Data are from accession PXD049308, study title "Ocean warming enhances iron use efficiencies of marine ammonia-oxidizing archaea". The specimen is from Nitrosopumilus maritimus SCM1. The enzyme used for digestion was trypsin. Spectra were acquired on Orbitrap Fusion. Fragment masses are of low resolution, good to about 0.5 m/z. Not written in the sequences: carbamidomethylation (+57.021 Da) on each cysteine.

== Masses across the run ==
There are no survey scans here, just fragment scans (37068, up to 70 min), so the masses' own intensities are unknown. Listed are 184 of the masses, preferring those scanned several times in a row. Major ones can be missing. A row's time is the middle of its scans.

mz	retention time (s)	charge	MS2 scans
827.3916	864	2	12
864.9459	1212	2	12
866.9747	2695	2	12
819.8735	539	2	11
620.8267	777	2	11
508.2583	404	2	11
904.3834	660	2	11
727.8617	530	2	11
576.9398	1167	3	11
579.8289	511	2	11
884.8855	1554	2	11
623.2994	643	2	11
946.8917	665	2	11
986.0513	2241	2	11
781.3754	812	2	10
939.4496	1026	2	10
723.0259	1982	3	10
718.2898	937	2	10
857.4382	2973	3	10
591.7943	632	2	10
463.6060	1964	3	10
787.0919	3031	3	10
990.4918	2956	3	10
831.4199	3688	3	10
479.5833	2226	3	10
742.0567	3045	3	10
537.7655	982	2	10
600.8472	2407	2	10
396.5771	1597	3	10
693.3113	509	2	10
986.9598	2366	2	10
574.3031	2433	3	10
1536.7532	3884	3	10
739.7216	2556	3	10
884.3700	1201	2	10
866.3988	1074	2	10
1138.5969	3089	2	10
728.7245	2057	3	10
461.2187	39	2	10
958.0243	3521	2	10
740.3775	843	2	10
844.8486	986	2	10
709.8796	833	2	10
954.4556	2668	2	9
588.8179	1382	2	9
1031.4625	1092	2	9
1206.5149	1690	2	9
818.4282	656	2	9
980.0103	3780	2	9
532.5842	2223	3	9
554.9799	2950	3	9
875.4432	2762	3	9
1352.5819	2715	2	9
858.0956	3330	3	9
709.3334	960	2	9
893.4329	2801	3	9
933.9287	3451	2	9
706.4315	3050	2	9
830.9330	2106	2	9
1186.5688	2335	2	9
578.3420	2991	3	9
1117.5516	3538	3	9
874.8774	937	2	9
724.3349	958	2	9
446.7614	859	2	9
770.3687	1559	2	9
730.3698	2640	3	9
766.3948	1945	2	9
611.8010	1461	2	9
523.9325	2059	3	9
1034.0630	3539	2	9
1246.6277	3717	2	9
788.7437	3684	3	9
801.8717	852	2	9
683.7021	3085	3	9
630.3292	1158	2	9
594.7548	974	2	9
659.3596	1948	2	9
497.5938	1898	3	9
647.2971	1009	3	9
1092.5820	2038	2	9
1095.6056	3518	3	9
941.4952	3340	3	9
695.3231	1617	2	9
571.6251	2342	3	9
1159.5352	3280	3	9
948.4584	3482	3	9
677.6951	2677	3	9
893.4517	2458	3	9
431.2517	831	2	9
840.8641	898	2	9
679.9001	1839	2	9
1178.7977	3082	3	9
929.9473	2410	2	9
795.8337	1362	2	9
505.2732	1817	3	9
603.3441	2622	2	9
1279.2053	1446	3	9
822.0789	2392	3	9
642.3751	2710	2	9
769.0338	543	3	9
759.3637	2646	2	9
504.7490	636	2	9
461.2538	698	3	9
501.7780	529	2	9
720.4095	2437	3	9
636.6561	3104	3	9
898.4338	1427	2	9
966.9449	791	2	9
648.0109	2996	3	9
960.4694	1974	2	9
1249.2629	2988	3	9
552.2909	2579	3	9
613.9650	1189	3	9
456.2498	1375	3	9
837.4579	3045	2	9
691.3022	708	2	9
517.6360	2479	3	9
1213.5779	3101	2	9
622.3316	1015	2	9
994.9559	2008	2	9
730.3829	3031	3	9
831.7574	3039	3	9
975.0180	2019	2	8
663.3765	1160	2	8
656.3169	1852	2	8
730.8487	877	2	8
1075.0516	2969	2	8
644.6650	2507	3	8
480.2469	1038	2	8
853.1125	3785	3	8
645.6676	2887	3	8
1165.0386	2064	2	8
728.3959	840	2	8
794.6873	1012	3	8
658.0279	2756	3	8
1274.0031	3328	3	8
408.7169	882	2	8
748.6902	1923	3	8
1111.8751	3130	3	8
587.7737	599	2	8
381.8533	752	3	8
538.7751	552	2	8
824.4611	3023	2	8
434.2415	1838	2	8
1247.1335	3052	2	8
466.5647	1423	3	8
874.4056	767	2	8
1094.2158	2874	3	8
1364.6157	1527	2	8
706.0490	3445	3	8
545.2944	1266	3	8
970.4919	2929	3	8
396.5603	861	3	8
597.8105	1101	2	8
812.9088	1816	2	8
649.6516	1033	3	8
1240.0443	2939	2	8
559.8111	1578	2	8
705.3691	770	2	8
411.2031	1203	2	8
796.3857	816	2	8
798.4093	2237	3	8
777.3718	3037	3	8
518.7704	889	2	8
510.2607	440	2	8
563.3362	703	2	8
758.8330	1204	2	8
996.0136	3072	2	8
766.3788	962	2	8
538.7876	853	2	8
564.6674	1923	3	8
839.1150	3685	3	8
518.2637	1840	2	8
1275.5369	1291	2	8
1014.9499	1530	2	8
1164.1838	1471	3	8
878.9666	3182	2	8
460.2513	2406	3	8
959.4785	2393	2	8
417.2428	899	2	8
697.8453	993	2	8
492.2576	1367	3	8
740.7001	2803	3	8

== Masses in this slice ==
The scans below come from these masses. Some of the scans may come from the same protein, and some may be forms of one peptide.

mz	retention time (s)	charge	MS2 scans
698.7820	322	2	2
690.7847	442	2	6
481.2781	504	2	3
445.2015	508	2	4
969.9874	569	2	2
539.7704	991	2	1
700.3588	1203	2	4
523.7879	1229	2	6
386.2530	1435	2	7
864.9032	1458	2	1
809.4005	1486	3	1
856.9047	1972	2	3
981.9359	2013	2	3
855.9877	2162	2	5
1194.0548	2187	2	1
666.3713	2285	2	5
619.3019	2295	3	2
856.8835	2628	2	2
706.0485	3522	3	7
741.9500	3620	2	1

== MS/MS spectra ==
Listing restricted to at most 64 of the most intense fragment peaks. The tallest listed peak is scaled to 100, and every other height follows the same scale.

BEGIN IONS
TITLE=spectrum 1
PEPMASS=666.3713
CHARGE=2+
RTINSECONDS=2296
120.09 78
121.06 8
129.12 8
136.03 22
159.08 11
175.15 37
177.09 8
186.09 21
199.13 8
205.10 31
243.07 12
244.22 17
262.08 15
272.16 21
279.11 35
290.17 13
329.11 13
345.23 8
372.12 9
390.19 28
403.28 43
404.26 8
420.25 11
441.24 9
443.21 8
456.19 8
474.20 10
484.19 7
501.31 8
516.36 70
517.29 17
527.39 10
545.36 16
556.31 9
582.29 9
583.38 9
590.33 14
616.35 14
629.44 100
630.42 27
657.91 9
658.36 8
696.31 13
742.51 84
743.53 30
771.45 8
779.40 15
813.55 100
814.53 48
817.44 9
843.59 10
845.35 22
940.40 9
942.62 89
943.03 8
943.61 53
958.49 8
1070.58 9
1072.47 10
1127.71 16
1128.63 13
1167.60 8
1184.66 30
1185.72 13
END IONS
Suggested sequence: FGGQEALIILDR
Est. probability: 0.99
From: Vinylacetyl-CoA Delta-isomerase (Nmar_0207, A9A1Y2)
Annotation: 175.15 y1; 177.09 a2; 205.10 b2; 244.22 b3-H2O; 262.08 b3; 272.16 y2-H2O; 290.17 y2; 372.12 b4-H2O or y6++; 390.19 b4; 403.28 y3; 404.26 y3 isotope; 501.31 b5-H2O; 516.36 y4; 517.29 y4 isotope; 590.33 b6; 629.44 y5; 630.42 y5 isotope; 742.51 y6; 743.53 y6 isotope; 813.55 y7; 814.53 y7 isotope; 942.62 y8; 1070.58 y9; 1127.71 y10; 1128.63 y10 isotope; 1167.60 y11-NH3; 1184.66 y11; 1185.72 y11 isotope

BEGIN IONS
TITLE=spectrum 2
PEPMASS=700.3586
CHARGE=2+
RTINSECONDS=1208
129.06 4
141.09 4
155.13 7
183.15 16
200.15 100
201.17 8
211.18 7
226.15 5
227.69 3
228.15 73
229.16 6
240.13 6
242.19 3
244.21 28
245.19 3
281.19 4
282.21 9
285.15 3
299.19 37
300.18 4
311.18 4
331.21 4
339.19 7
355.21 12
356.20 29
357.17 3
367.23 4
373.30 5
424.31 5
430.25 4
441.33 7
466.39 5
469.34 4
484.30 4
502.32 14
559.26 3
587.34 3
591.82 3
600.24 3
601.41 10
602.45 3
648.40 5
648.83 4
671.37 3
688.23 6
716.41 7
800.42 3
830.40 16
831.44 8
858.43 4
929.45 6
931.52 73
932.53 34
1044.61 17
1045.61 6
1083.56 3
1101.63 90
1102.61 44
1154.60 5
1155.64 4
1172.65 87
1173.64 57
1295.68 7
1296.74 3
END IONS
Suggested sequence: NLAGITNDVEEPK
Est. probability: 0.99
From: Vinylacetyl-CoA Delta-isomerase (Nmar_0207, A9A1Y2)
Annotation: 129.06 y1-H2O; 200.15 a2; 211.18 b2-NH3; 226.15 y2-H2O; 228.15 b2; 244.21 y2; 281.19 b3-H2O; 282.21 b3-NH3; 299.19 b3; 339.19 b4-NH3; 355.21 y3-H2O; 356.20 b4 or y3-NH3; 373.30 y3; 441.33 a5; 466.39 y8++; 469.34 b5; 484.30 y4-H2O; 502.32 y4; 601.41 y5; 602.45 y5 isotope; 716.41 y6; 830.40 y7; 831.44 y7 isotope; 931.52 y8; 932.53 y8 isotope; 1044.61 y9; 1045.61 y9 isotope; 1083.56 y10-H2O; 1101.63 y10; 1102.61 y10 isotope; 1154.60 y11-H2O; 1172.65 y11; 1173.64 y11 isotope

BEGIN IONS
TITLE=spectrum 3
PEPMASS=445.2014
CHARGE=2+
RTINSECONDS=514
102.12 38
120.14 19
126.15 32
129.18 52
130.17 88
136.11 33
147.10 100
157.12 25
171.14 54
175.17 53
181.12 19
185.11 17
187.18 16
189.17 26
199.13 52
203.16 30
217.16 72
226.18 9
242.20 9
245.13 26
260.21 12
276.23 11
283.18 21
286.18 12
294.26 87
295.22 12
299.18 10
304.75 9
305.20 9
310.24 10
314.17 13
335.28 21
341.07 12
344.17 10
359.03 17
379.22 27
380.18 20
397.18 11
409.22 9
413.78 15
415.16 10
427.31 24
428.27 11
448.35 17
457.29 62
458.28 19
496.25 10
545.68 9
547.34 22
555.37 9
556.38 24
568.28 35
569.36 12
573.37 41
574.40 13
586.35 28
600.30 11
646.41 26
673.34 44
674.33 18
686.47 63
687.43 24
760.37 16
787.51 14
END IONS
Suggested sequence: ESSEYFK
Est. probability: 0.99
From: Vinylacetyl-CoA Delta-isomerase (Nmar_0207, A9A1Y2)
Annotation: 102.12 a1; 120.14 imm F; 129.18 y1-H2O; 130.17 y1-NH3; 136.11 imm Y; 147.10 y1; 189.17 a2; 199.13 b2-H2O; 217.16 b2; 276.23 y2-H2O or a3; 286.18 b3-H2O; 294.26 y2; 415.16 b4-H2O; 457.29 y3; 458.28 y3 isotope; 586.35 y4; 673.34 y5; 674.33 y5 isotope; 760.37 y6

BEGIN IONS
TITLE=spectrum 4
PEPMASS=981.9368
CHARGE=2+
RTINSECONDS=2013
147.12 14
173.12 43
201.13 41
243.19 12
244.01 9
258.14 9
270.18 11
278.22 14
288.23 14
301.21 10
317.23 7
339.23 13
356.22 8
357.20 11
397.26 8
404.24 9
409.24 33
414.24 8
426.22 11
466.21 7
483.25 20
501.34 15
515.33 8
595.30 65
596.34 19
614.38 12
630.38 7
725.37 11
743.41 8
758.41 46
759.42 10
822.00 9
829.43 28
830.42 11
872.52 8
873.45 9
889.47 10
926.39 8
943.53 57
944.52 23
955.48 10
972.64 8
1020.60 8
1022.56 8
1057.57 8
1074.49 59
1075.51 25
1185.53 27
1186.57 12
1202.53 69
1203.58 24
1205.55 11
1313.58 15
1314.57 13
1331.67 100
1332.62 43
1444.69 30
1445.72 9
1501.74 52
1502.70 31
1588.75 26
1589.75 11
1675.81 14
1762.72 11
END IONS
Suggested sequence: SLSSSGLEQMNAYGEMMK
Est. probability: 0.99
From: Uncharacterized protein (Nmar_1595, A9A613)
Annotation: 147.12 y1; 173.12 a2; 201.13 b2; 270.18 b3-H2O; 278.22 y2; 288.23 b3; 357.20 b4-H2O; 409.24 y3; 501.34 b6-H2O; 595.30 y5; 596.34 y5 isotope; 614.38 b7-H2O; 743.41 b8-H2O; 758.41 y6; 759.42 y6 isotope; 829.43 y7; 830.42 y7 isotope; 872.52 b9-NH3; 889.47 b9; 926.39 y8-NH3; 943.53 y8; 944.52 y8 isotope; 1020.60 b10; 1057.57 y9-NH3; 1074.49 y9; 1075.51 y9 isotope; 1185.53 y10-NH3; 1186.57 y10-NH3 isotope; 1202.53 y10; 1203.58 y10 isotope; 1205.55 b12; 1313.58 y11-H2O; 1331.67 y11; 1332.62 y11 isotope; 1444.69 y12; 1445.72 y12 isotope; 1501.74 y13; 1502.70 y13 isotope; 1588.75 y14; 1589.75 y14 isotope; 1675.81 y15; 1762.72 y16

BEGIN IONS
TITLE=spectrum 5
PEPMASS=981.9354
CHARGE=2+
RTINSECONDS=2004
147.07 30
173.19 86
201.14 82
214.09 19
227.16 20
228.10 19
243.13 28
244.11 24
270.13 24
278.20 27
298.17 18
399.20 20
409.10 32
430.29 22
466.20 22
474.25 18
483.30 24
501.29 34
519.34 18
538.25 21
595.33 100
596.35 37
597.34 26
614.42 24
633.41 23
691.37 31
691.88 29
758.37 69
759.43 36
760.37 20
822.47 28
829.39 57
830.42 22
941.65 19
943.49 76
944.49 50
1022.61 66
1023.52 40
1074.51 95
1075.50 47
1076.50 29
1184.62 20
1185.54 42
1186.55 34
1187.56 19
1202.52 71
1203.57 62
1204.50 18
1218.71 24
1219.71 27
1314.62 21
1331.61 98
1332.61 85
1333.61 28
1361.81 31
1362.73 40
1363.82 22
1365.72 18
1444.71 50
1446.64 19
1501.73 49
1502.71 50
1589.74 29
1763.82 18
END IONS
Same precursor as scan 4 and at about the same time. The peaks in common include scan 4's y6, y7, y8, y9, y10, y11, y12 and y13.
Suggested sequence: SLSSSGLEQMNAYGEMMK
Est. probability: 0.99
From: Uncharacterized protein (Nmar_1595, A9A613)
Annotation: 147.07 y1; 173.19 a2; 201.14 b2; 270.13 b3-H2O; 278.20 y2; 409.10 y3; 501.29 b6-H2O; 519.34 b6; 538.25 y4; 595.33 y5; 596.35 y5 isotope; 614.42 b7-H2O; 758.37 y6; 759.43 y6 isotope; 829.39 y7; 830.42 y7 isotope; 943.49 y8; 944.49 y8 isotope; 1074.51 y9; 1075.50 y9 isotope; 1184.62 y10-H2O; 1185.54 y10-NH3; 1186.55 y10-NH3 isotope; 1202.52 y10; 1203.57 y10 isotope; 1314.62 y11-NH3; 1331.61 y11; 1332.61 y11 isotope; 1444.71 y12; 1501.73 y13; 1502.71 y13 isotope

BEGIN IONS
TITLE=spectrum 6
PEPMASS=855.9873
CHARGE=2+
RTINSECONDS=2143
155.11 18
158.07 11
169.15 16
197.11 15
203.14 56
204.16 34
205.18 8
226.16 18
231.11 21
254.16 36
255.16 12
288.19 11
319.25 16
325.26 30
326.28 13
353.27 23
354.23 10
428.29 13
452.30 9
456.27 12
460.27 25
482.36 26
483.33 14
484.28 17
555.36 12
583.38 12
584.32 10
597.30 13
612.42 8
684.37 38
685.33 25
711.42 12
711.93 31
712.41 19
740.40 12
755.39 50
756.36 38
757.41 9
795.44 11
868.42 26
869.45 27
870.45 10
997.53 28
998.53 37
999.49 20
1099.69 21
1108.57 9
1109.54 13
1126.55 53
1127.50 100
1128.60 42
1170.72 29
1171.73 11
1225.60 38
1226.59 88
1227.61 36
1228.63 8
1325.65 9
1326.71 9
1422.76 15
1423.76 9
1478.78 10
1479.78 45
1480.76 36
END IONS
Suggested sequence: LAQDIAGGLVVTLPSEK
Est. probability: 0.90
From: Vinylacetyl-CoA Delta-isomerase (Nmar_0207, A9A1Y2)
Annotation: 428.29 b4; 460.27 y4; 555.36 y5-H2O; 612.42 b6; 1099.69 y11; 1170.72 y12; 1171.73 y12 isotope

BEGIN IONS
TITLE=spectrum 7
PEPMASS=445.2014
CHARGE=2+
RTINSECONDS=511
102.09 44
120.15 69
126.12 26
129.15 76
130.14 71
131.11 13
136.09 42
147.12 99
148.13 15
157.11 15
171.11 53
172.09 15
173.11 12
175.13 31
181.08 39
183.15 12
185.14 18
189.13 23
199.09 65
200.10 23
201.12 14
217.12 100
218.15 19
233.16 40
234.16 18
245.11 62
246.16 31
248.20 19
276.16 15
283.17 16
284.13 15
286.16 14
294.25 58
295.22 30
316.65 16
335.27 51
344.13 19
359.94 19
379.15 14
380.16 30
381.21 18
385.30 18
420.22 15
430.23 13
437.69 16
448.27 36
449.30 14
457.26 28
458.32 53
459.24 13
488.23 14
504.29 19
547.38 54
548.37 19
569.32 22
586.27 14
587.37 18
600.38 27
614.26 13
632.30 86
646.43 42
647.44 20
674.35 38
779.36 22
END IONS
Same precursor as scan 3 and at about the same time. Recurring here: that scan's b2, y1, y2, y3 and y4.
Suggested sequence: ESSEYFK
Est. probability: 0.99
From: Vinylacetyl-CoA Delta-isomerase (Nmar_0207, A9A1Y2)
Annotation: 102.09 a1; 120.15 imm F; 129.15 y1-H2O; 136.09 imm Y; 147.12 y1; 189.13 a2; 199.09 b2-H2O; 217.12 b2; 276.16 a3 or y2-H2O; 286.16 b3-H2O; 294.25 y2; 457.26 y3; 569.32 y4-NH3; 586.27 y4

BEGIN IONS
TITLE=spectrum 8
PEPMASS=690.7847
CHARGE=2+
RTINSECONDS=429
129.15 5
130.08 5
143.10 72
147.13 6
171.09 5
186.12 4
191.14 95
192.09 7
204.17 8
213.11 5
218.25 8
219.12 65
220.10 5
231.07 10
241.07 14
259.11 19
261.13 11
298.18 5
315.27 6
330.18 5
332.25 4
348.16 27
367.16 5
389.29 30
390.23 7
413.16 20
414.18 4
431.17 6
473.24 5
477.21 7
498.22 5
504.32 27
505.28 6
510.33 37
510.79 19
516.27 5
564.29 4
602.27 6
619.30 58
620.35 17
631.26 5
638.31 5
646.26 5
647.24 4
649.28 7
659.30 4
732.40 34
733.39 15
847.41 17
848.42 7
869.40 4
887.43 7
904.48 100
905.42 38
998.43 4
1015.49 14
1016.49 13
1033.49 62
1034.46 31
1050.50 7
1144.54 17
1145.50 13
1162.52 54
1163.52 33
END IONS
Suggested sequence: SMEEGDIDDGNAK
Est. probability: 0.99
From: Vinylacetyl-CoA Delta-isomerase (Nmar_0207, A9A1Y2)
Annotation: 129.15 y1-H2O; 147.13 y1; 191.14 a2; 218.25 y2; 219.12 b2; 315.27 y3-NH3; 330.18 b3-H2O; 332.25 y3; 348.16 b3; 389.29 y4; 390.23 y4 isotope; 477.21 b4; 504.32 y5; 505.28 y5 isotope; 516.27 b5-H2O; 602.27 y6-NH3; 619.30 y6; 620.35 y6 isotope; 631.26 b6-H2O; 649.28 b6; 732.40 y7; 733.39 y7 isotope; 847.41 y8; 848.42 y8 isotope; 887.43 y9-NH3; 904.48 y9; 905.42 y9 isotope; 1015.49 y10-H2O; 1033.49 y10; 1034.46 y10 isotope; 1144.54 y11-H2O; 1162.52 y11

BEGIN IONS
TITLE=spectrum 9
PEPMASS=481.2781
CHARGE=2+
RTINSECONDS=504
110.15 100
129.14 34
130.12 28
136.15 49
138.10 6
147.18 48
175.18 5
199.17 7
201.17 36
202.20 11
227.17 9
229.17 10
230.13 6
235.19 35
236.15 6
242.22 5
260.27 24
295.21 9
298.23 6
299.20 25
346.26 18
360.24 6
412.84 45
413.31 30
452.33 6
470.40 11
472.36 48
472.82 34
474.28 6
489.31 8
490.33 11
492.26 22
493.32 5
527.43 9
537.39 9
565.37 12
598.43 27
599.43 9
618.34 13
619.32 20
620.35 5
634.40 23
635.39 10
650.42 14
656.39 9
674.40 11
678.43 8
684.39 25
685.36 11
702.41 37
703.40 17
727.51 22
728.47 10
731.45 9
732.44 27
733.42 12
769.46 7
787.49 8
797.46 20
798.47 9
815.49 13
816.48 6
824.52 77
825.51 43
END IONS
Suggested sequence: HPEAGPLLK
Est. probability: 0.99
From: Vinylacetyl-CoA Delta-isomerase (Nmar_0207, A9A1Y2)
Annotation: 129.14 y1-H2O; 147.18 y1; 235.19 b2; 242.22 y2-H2O; 260.27 y2; 346.26 b3-H2O; 412.84 y8++; 452.33 y4-H2O; 470.40 y4; 472.36 parent-H2O++; 474.28 b5-H2O; 492.26 b5; 493.32 b5 isotope; 527.43 y5; 598.43 y6; 599.43 y6 isotope; 674.40 a7; 684.39 b7-H2O; 685.36 b7-H2O isotope; 702.41 b7; 703.40 b7 isotope; 727.51 y7; 728.47 y7 isotope; 787.49 a8; 797.46 b8-H2O; 798.47 b8-H2O isotope; 815.49 b8; 816.48 b8 isotope; 824.52 y8; 825.51 y8 isotope

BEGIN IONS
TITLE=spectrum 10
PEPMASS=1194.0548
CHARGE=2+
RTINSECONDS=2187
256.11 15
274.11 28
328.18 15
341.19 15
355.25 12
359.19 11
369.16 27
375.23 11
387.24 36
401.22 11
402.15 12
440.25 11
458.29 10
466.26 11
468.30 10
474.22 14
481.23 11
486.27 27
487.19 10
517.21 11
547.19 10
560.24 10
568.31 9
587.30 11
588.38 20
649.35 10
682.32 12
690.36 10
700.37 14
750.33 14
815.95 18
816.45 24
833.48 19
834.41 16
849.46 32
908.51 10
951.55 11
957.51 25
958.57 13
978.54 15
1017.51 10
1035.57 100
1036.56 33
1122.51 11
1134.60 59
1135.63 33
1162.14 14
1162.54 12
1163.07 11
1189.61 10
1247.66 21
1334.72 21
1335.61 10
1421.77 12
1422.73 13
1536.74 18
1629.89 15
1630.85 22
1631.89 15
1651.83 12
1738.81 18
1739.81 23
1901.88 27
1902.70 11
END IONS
Suggested sequence: DGTIVYSDDSSIVGENFADNIR
Est. probability: 0.99
From: Histidine kinase (Nmar_1440, A9A3S4)
Annotation: 256.11 b3-H2O; 274.11 b3; 359.19 a4; 369.16 b4-H2O; 387.24 b4; 402.15 y3; 458.29 a5; 468.30 b5-H2O; 486.27 b5; 487.19 b5 isotope; 517.21 y4; 588.38 y5; 649.35 b6; 833.48 b8-H2O; 849.46 y7; 951.55 y17++; 978.54 y8; 1017.51 y9-H2O; 1035.57 y9; 1036.56 y9 isotope; 1122.51 b11-H2O; 1134.60 y10; 1135.63 y10 isotope; 1247.66 y11; 1334.72 y12; 1335.61 y12 isotope; 1421.77 y13; 1422.73 y13 isotope; 1536.74 y14; 1651.83 y15; 1738.81 y16; 1739.81 y16 isotope; 1901.88 y17; 1902.70 y17 isotope

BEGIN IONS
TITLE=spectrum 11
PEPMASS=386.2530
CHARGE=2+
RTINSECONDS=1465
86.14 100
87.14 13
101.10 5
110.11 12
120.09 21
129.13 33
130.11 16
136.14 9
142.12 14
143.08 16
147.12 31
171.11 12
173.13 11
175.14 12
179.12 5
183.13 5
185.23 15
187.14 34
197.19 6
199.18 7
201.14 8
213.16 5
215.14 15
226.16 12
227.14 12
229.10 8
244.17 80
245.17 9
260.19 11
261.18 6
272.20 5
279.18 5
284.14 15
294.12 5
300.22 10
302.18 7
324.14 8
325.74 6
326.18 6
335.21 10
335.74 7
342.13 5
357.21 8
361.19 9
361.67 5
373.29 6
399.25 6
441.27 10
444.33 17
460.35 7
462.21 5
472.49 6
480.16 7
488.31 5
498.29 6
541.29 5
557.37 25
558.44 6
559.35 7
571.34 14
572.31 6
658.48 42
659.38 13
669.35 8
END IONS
Suggested sequence: ITISLPK
Est. probability: 0.99
From: Histidine kinase (Nmar_1440, A9A3S4)
Annotation: 129.13 y1-H2O; 147.12 y1; 187.14 a2; 197.19 b2-H2O; 215.14 b2; 226.16 y2-H2O; 227.14 y2-NH3; 244.17 y2; 279.18 y5++; 300.22 a3; 357.21 y3; 444.33 y4; 557.37 y5; 558.44 y5 isotope; 658.48 y6; 659.38 y6 isotope

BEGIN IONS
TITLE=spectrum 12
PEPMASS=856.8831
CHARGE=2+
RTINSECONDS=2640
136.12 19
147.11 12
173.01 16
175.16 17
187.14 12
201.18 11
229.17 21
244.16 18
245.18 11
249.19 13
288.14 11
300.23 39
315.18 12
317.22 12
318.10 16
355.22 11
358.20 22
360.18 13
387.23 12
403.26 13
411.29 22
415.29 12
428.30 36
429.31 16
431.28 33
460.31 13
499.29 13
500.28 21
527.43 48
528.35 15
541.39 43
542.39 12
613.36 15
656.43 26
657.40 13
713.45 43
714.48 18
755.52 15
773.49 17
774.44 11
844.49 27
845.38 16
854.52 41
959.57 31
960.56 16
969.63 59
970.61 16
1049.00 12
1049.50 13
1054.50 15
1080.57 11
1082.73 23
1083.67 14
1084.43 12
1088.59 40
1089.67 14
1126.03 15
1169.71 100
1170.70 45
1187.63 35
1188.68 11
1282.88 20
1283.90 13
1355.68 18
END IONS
Suggested sequence: NNEWDSLWQEYTK
Est. probability: 0.99
From: Uncharacterized protein (Nmar_1595, A9A613)
Annotation: 136.12 imm Y; 147.11 y1; 201.18 a2; 229.17 b2; 358.20 b3; 411.29 y3; 854.52 y6; 1054.50 y8; 1169.71 y9; 1170.70 y9 isotope; 1355.68 y10

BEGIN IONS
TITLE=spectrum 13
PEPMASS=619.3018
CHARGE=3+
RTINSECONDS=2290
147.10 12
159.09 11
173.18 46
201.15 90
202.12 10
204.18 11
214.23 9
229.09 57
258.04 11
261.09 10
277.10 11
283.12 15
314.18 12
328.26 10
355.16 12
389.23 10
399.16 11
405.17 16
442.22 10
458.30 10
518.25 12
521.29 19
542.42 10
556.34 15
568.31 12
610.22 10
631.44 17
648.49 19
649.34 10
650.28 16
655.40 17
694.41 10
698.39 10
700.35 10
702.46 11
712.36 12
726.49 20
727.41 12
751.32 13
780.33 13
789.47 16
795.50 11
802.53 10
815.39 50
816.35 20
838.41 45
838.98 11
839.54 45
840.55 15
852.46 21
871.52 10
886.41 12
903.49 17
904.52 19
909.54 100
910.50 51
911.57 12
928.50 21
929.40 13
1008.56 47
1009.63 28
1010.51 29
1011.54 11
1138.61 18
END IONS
Suggested sequence: SLFEQIQTASTEMQSR
Est. probability: 0.99
From: Uncharacterized protein (Nmar_1595, A9A613)
Annotation: 173.18 a2; 201.15 b2; 521.29 y4; 650.28 y5; 751.32 y6; 838.41 y7; 909.54 y8; 910.50 y8 isotope; 1010.51 y9; 1011.54 y9 isotope; 1138.61 y10

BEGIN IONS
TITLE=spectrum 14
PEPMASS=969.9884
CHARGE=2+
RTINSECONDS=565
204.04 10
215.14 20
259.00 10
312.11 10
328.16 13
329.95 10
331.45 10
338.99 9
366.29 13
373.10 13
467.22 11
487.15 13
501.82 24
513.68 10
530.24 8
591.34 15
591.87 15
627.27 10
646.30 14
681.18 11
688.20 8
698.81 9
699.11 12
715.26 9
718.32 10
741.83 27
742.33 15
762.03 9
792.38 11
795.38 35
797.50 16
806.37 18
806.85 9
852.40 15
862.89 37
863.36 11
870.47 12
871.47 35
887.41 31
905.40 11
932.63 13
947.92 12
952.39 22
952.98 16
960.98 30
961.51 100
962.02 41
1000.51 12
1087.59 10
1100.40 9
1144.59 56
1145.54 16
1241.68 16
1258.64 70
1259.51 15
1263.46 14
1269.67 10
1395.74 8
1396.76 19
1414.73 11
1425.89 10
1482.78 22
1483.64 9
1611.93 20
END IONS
Suggested sequence: TIIESHNGSITANNNPTR
Est. probability: 0.99
From: Histidine kinase (Nmar_1440, A9A3S4)
Annotation: 215.14 b2; 328.16 b3; 373.10 y3; 487.15 y4; 715.26 y6; 741.83 y14++; 795.38 b7; 806.37 y15++; 852.40 b8; 862.89 y16++; 870.47 y8-NH3; 887.41 y8; 960.98 parent-H2O++; 1000.51 y9; 1087.59 y10; 1144.59 y11; 1145.54 y11 isotope; 1258.64 y12; 1259.51 y12 isotope; 1395.74 y13; 1482.78 y14; 1483.64 y14 isotope

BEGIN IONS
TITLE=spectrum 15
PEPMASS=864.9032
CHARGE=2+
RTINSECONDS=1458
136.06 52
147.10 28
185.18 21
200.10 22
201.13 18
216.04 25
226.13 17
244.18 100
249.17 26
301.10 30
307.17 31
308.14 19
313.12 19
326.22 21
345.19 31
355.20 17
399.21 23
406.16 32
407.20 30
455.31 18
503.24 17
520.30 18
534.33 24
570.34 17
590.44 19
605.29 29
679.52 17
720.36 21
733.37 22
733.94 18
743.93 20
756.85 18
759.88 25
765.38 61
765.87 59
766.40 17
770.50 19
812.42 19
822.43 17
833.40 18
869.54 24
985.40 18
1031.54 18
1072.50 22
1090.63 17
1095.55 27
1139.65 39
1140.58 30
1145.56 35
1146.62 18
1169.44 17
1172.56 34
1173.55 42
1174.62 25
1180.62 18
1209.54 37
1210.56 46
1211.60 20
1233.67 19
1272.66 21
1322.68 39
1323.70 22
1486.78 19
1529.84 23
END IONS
Suggested sequence: SGVYLNDDM(+15.99)LAQVCK
Est. probability: 0.99
From: Vinylacetyl-CoA Delta-isomerase (Nmar_0207, A9A1Y2)
Annotation: 136.06 imm Y; 147.10 y1; 216.04 a3; 226.13 b3-H2O; 244.18 b3; 307.17 y2; 406.16 y3; 407.20 b4; 520.30 b5; 534.33 y4; 605.29 y5; 812.42 y14-H2O++; 1095.55 y9; 1209.54 y10; 1322.68 y11; 1323.70 y11 isotope

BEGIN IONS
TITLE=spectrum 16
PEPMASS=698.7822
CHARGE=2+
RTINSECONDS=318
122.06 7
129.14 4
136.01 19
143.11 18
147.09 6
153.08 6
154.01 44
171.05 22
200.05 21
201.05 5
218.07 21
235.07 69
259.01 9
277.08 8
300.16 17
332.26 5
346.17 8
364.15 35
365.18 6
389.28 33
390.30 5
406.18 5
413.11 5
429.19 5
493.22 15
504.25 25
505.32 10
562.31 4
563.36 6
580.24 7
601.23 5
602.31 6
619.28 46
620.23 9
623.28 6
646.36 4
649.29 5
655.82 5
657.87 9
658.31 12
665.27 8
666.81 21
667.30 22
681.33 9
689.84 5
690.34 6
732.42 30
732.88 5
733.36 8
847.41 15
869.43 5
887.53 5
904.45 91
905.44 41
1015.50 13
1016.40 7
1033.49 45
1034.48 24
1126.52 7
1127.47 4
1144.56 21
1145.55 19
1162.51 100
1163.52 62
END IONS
Compared with scan 8, the neutral mass is about 15.99 Da heavier. Recurring here: scan 8's y4, y5, y6, y7, y8, y9, y10 and y11. Moved by the same mass: scan 8's b2 to 235.07, b3 to 364.15, b4 to 493.22, b6 to 665.27.
Suggested sequence: SM(+15.99)EEGDIDDGNAK
Est. probability: 0.99
From: Vinylacetyl-CoA Delta-isomerase (Nmar_0207, A9A1Y2)
Annotation: 129.14 y1-H2O; 147.09 y1; 218.07 y2 or b2-NH3; 235.07 b2; 332.26 y3; 346.17 b3-H2O; 364.15 b3; 365.18 b3 isotope; 389.28 y4; 390.30 y4 isotope; 493.22 b4; 504.25 y5; 505.32 y5 isotope; 601.23 y6-H2O; 602.31 y6-NH3; 619.28 y6; 620.23 y6 isotope; 665.27 b6; 689.84 parent-H2O++; 732.42 y7; 847.41 y8; 904.45 y9; 905.44 y9 isotope; 1015.50 y10-H2O; 1033.49 y10; 1034.48 y10 isotope; 1144.56 y11-H2O; 1145.55 y11-H2O isotope; 1162.51 y11; 1163.52 y11 isotope

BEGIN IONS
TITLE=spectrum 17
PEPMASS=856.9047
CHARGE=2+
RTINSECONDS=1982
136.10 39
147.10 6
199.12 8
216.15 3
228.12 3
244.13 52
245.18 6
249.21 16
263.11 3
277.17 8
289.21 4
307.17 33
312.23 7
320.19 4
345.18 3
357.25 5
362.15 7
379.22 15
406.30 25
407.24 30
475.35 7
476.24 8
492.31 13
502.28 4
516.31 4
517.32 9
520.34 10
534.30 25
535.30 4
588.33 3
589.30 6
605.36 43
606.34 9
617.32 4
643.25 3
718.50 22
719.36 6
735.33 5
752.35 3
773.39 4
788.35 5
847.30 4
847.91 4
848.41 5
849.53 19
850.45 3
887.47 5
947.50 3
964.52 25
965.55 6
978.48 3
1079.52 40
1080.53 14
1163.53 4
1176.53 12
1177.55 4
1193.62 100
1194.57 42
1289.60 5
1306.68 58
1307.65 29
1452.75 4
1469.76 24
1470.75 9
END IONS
Against scan 15, this peptide measures about 16.00 Da lighter. The peaks in common include that scan's b3, b4, b5, y1, y2, y3, y4 and y5. Shifted by that mass: that scan's y9 to 1079.52, y10 to 1193.62, y11 to 1306.68.
Suggested sequence: SGVYLNDDMLAQVCK
Est. probability: 0.99
From: Vinylacetyl-CoA Delta-isomerase (Nmar_0207, A9A1Y2)
Annotation: 136.10 imm Y; 147.10 y1; 216.15 a3; 244.13 b3; 289.21 y2-H2O; 307.17 y2; 379.22 a4; 406.30 y3; 407.24 b4; 492.31 a5; 502.28 b5-H2O; 516.31 y4-H2O; 517.32 y4-NH3; 520.34 b5; 534.30 y4; 535.30 y4 isotope; 605.36 y5; 617.32 b6-NH3; 718.50 y6; 719.36 y6 isotope; 735.33 y12++; 847.91 parent-H2O++; 849.53 y7; 850.45 y7 isotope; 947.50 y8-NH3; 964.52 y8; 965.55 y8 isotope; 978.48 b9-NH3; 1079.52 y9; 1080.53 y9 isotope; 1176.53 y10-NH3; 1177.55 y10-NH3 isotope; 1193.62 y10; 1194.57 y10 isotope; 1306.68 y11; 1452.75 y12-NH3; 1469.76 y12; 1470.75 y12 isotope

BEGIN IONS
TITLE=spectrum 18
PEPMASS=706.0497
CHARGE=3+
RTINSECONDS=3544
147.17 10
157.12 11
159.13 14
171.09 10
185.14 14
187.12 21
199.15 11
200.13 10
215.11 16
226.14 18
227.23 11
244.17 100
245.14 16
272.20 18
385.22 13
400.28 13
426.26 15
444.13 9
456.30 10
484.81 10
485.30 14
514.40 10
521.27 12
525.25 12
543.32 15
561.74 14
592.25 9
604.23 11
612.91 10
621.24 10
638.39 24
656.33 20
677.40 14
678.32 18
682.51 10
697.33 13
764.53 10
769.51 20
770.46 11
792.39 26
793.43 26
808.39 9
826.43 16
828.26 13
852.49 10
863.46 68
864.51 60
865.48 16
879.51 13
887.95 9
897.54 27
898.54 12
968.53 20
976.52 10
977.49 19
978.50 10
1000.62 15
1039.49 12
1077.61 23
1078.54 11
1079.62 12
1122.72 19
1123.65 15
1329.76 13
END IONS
Suggested sequence: TGLGDVLIGAAATIADYNGVPK
Est. probability: 0.99
From: Vinylacetyl-CoA Delta-isomerase (Nmar_0207, A9A1Y2)
Annotation: 147.17 y1; 159.13 b2; 226.14 y2-H2O; 244.17 y2; 272.20 b3; 400.28 y4; 426.26 b5-H2O; 484.81 b11++; 514.40 y5; 525.25 b6-H2O; 543.32 b6; 638.39 b7-H2O; 656.33 b7; 677.40 y6; 769.51 b8; 770.46 b8 isotope; 792.39 y7; 826.43 b9; 863.46 y8; 879.51 b10-H2O; 887.95 b19++; 897.54 b10; 898.54 b10 isotope; 968.53 b11; 976.52 y9; 1077.61 y10; 1078.54 y10 isotope; 1329.76 y14-H2O

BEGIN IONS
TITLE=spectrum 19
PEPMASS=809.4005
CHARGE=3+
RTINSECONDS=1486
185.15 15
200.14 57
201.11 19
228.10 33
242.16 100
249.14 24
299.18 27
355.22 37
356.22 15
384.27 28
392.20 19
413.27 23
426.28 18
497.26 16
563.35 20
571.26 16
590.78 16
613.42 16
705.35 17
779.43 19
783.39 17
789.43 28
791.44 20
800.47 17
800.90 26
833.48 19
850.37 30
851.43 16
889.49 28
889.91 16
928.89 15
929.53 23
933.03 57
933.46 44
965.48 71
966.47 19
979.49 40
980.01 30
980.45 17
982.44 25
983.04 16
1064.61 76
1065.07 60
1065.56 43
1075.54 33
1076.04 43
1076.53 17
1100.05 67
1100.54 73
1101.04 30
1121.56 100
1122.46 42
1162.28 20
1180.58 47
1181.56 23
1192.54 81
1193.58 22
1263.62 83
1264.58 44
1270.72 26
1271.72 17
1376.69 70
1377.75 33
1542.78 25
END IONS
Against scan 2, this peptide measures about 1026.48 Da heavier. The peaks in common include scan 2's b2 and b3. Shifted by that mass, divided by the ion's charge: scan 2's y2 to 1270.72 (y10 here), y8++ to 979.49 (y16++ here).
Suggested sequence: NLAGITNDVEEPKESSEYFKR
Est. probability: 0.90
From: Vinylacetyl-CoA Delta-isomerase (Nmar_0207, A9A1Y2)
Annotation: 200.14 a2; 228.10 b2; 299.18 b3; 613.42 y4; 928.89 y15++; 979.49 y16++; 1064.61 y18++; 1100.05 y19++; 1270.72 y10; 1271.72 y10 isotope

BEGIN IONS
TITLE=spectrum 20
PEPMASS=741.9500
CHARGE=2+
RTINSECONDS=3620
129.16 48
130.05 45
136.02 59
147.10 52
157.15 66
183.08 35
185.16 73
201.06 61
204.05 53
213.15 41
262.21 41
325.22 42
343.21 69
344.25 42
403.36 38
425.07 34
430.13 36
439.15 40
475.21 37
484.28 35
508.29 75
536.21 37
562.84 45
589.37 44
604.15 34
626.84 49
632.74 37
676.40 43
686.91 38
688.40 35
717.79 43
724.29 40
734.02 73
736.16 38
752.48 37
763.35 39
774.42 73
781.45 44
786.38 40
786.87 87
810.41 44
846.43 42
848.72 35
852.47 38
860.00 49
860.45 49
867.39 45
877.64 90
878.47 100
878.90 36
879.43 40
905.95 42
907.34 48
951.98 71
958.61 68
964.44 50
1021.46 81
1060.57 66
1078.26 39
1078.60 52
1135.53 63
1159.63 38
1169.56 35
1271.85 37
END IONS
Suggested sequence: NPLSIIAAGVSLISK
Est. probability: 0.90
From: Histidine kinase (Nmar_1440, A9A3S4)
Annotation: 147.10 y1; 325.22 b3; 508.29 b5-NH3; 774.42 y8; 958.61 y10; 1271.85 y13

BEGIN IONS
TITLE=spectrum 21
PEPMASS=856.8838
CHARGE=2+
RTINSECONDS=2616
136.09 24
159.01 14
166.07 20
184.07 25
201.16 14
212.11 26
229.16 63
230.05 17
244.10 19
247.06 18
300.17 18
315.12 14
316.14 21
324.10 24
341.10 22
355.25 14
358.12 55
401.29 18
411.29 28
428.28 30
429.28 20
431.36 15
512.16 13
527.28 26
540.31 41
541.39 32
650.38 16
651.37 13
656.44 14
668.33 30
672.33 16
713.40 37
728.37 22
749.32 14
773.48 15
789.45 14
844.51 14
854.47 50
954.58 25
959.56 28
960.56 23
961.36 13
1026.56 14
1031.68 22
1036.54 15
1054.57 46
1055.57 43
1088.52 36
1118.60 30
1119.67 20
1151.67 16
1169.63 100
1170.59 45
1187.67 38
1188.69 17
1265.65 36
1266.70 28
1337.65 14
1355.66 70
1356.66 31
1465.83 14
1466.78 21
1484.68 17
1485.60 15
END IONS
The same precursor as scan 12 and at about the same time. Recurring here: that scan's b2, b3, y3, y6, y8, y9 and y10.
Suggested sequence: NNEWDSLWQEYTK
Est. probability: 0.99
From: Uncharacterized protein (Nmar_1595, A9A613)
Annotation: 136.09 imm Y; 159.01 imm W; 201.16 a2; 212.11 b2-NH3; 229.16 b2; 341.10 b3-NH3; 358.12 b3; 411.29 y3; 527.28 b4-NH3; 540.31 y4; 650.38 y5-H2O; 668.33 y5; 728.37 b6-H2O; 854.47 y6; 1036.54 y8-H2O; 1054.57 y8; 1169.63 y9; 1170.59 y9 isotope; 1337.65 y10-H2O; 1355.66 y10; 1356.66 y10 isotope; 1484.68 y11; 1485.60 y11 isotope

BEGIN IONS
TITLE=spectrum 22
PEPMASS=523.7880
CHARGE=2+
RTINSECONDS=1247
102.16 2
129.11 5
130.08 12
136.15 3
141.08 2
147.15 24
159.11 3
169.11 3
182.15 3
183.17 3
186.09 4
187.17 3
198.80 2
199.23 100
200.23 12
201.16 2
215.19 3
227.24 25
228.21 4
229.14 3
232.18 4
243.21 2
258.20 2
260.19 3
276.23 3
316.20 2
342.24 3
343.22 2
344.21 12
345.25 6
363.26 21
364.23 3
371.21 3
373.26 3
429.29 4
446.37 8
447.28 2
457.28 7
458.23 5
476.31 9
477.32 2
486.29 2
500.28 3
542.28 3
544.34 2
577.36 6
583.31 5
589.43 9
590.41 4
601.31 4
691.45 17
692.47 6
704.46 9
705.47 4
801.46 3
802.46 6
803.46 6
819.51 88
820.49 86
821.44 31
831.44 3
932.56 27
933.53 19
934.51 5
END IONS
Suggested sequence: LIENMTLGR
Est. probability: 0.99
From: Vinylacetyl-CoA Delta-isomerase (Nmar_0207, A9A1Y2)
Annotation: 199.23 a2; 227.24 b2; 232.18 y2; 345.25 y3; 429.29 y4-NH3; 446.37 y4; 447.28 y4 isotope; 577.36 y5; 583.31 b5-H2O; 601.31 b5; 691.45 y6; 692.47 y6 isotope; 802.46 y7-H2O; 820.49 y7; 821.44 y7 isotope; 933.53 y8; 934.51 y8 isotope

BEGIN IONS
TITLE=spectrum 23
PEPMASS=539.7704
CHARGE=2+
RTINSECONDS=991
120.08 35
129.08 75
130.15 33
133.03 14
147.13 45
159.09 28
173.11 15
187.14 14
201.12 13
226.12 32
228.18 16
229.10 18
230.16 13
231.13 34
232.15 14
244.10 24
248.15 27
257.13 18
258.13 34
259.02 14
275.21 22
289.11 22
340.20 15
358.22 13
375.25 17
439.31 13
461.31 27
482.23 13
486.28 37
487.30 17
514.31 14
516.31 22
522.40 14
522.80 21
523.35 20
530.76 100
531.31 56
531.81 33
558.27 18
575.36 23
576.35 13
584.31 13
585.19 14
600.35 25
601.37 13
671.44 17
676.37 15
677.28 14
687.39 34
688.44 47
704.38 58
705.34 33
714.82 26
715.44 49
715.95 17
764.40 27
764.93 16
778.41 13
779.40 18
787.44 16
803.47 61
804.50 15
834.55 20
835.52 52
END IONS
Suggested sequence: QFVENWQK
Est. probability: 0.99
From: Uncharacterized protein (Nmar_1595, A9A613)
Annotation: 120.08 imm F; 129.08 y1-H2O; 147.13 y1; 159.09 imm W; 248.15 a2; 257.13 y2-H2O; 258.13 b2-H2O; 275.21 y2; 358.22 b3-NH3; 375.25 b3; 461.31 y3; 486.28 b4-H2O; 530.76 parent-H2O++; 558.27 y4-NH3; 575.36 y4; 600.35 b5-H2O; 601.37 b5-H2O isotope; 704.38 y5; 705.34 y5 isotope; 787.44 b6-NH3; 803.47 y6

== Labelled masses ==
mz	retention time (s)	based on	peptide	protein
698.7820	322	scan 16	SM(+15.99)EEGDIDDGNAK	Vinylacetyl-CoA Delta-isomerase (A9A1Y2)
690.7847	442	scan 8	SMEEGDIDDGNAK	Vinylacetyl-CoA Delta-isomerase (A9A1Y2)
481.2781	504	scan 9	HPEAGPLLK	Vinylacetyl-CoA Delta-isomerase (A9A1Y2)
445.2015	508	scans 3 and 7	ESSEYFK	Vinylacetyl-CoA Delta-isomerase (A9A1Y2)
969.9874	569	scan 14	TIIESHNGSITANNNPTR	Histidine kinase (A9A3S4)
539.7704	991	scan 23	QFVENWQK	Uncharacterized protein (A9A613)
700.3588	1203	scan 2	NLAGITNDVEEPK	Vinylacetyl-CoA Delta-isomerase (A9A1Y2)
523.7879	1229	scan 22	LIENMTLGR	Vinylacetyl-CoA Delta-isomerase (A9A1Y2)
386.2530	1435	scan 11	ITISLPK	Histidine kinase (A9A3S4)
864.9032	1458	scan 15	SGVYLNDDM(+15.99)LAQVCK	Vinylacetyl-CoA Delta-isomerase (A9A1Y2)
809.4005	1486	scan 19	NLAGITNDVEEPKESSEYFKR	Vinylacetyl-CoA Delta-isomerase (A9A1Y2)
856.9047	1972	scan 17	SGVYLNDDMLAQVCK	Vinylacetyl-CoA Delta-isomerase (A9A1Y2)
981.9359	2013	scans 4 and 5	SLSSSGLEQMNAYGEMMK	Uncharacterized protein (A9A613)
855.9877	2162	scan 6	LAQDIAGGLVVTLPSEK	Vinylacetyl-CoA Delta-isomerase (A9A1Y2)
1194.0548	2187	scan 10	DGTIVYSDDSSIVGENFADNIR	Histidine kinase (A9A3S4)
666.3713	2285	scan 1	FGGQEALIILDR	Vinylacetyl-CoA Delta-isomerase (A9A1Y2)
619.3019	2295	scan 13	SLFEQIQTASTEMQSR	Uncharacterized protein (A9A613)
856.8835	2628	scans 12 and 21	NNEWDSLWQEYTK	Uncharacterized protein (A9A613)
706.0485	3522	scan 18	TGLGDVLIGAAATIADYNGVPK	Vinylacetyl-CoA Delta-isomerase (A9A1Y2)
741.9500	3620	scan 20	NPLSIIAAGVSLISK	Histidine kinase (A9A3S4)

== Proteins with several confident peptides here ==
- Scans 1, 2, 3, 6, 7, 8, 9, 15, 16, 17, 18, 19 and 22: 10 peptides of Vinylacetyl-CoA Delta-isomerase (Nmar_0207, A9A1Y2). These scans cover residues 243-267, 303-324, 358-372, 385-401, 405-413, 433-441 and 479-499 of its 508 residues.
- Scans 4, 5, 12, 13, 21 and 23: 4 peptides of Uncharacterized protein (Nmar_1595, A9A613). These scans cover residues 7-19, 26-41 and 98-123 of its 137 residues.
- Scans 10, 11, 14 and 20: 4 peptides of Histidine kinase (Nmar_1440, A9A3S4). These scans cover residues 95-116, 235-249 and 400-424 of its 427 residues.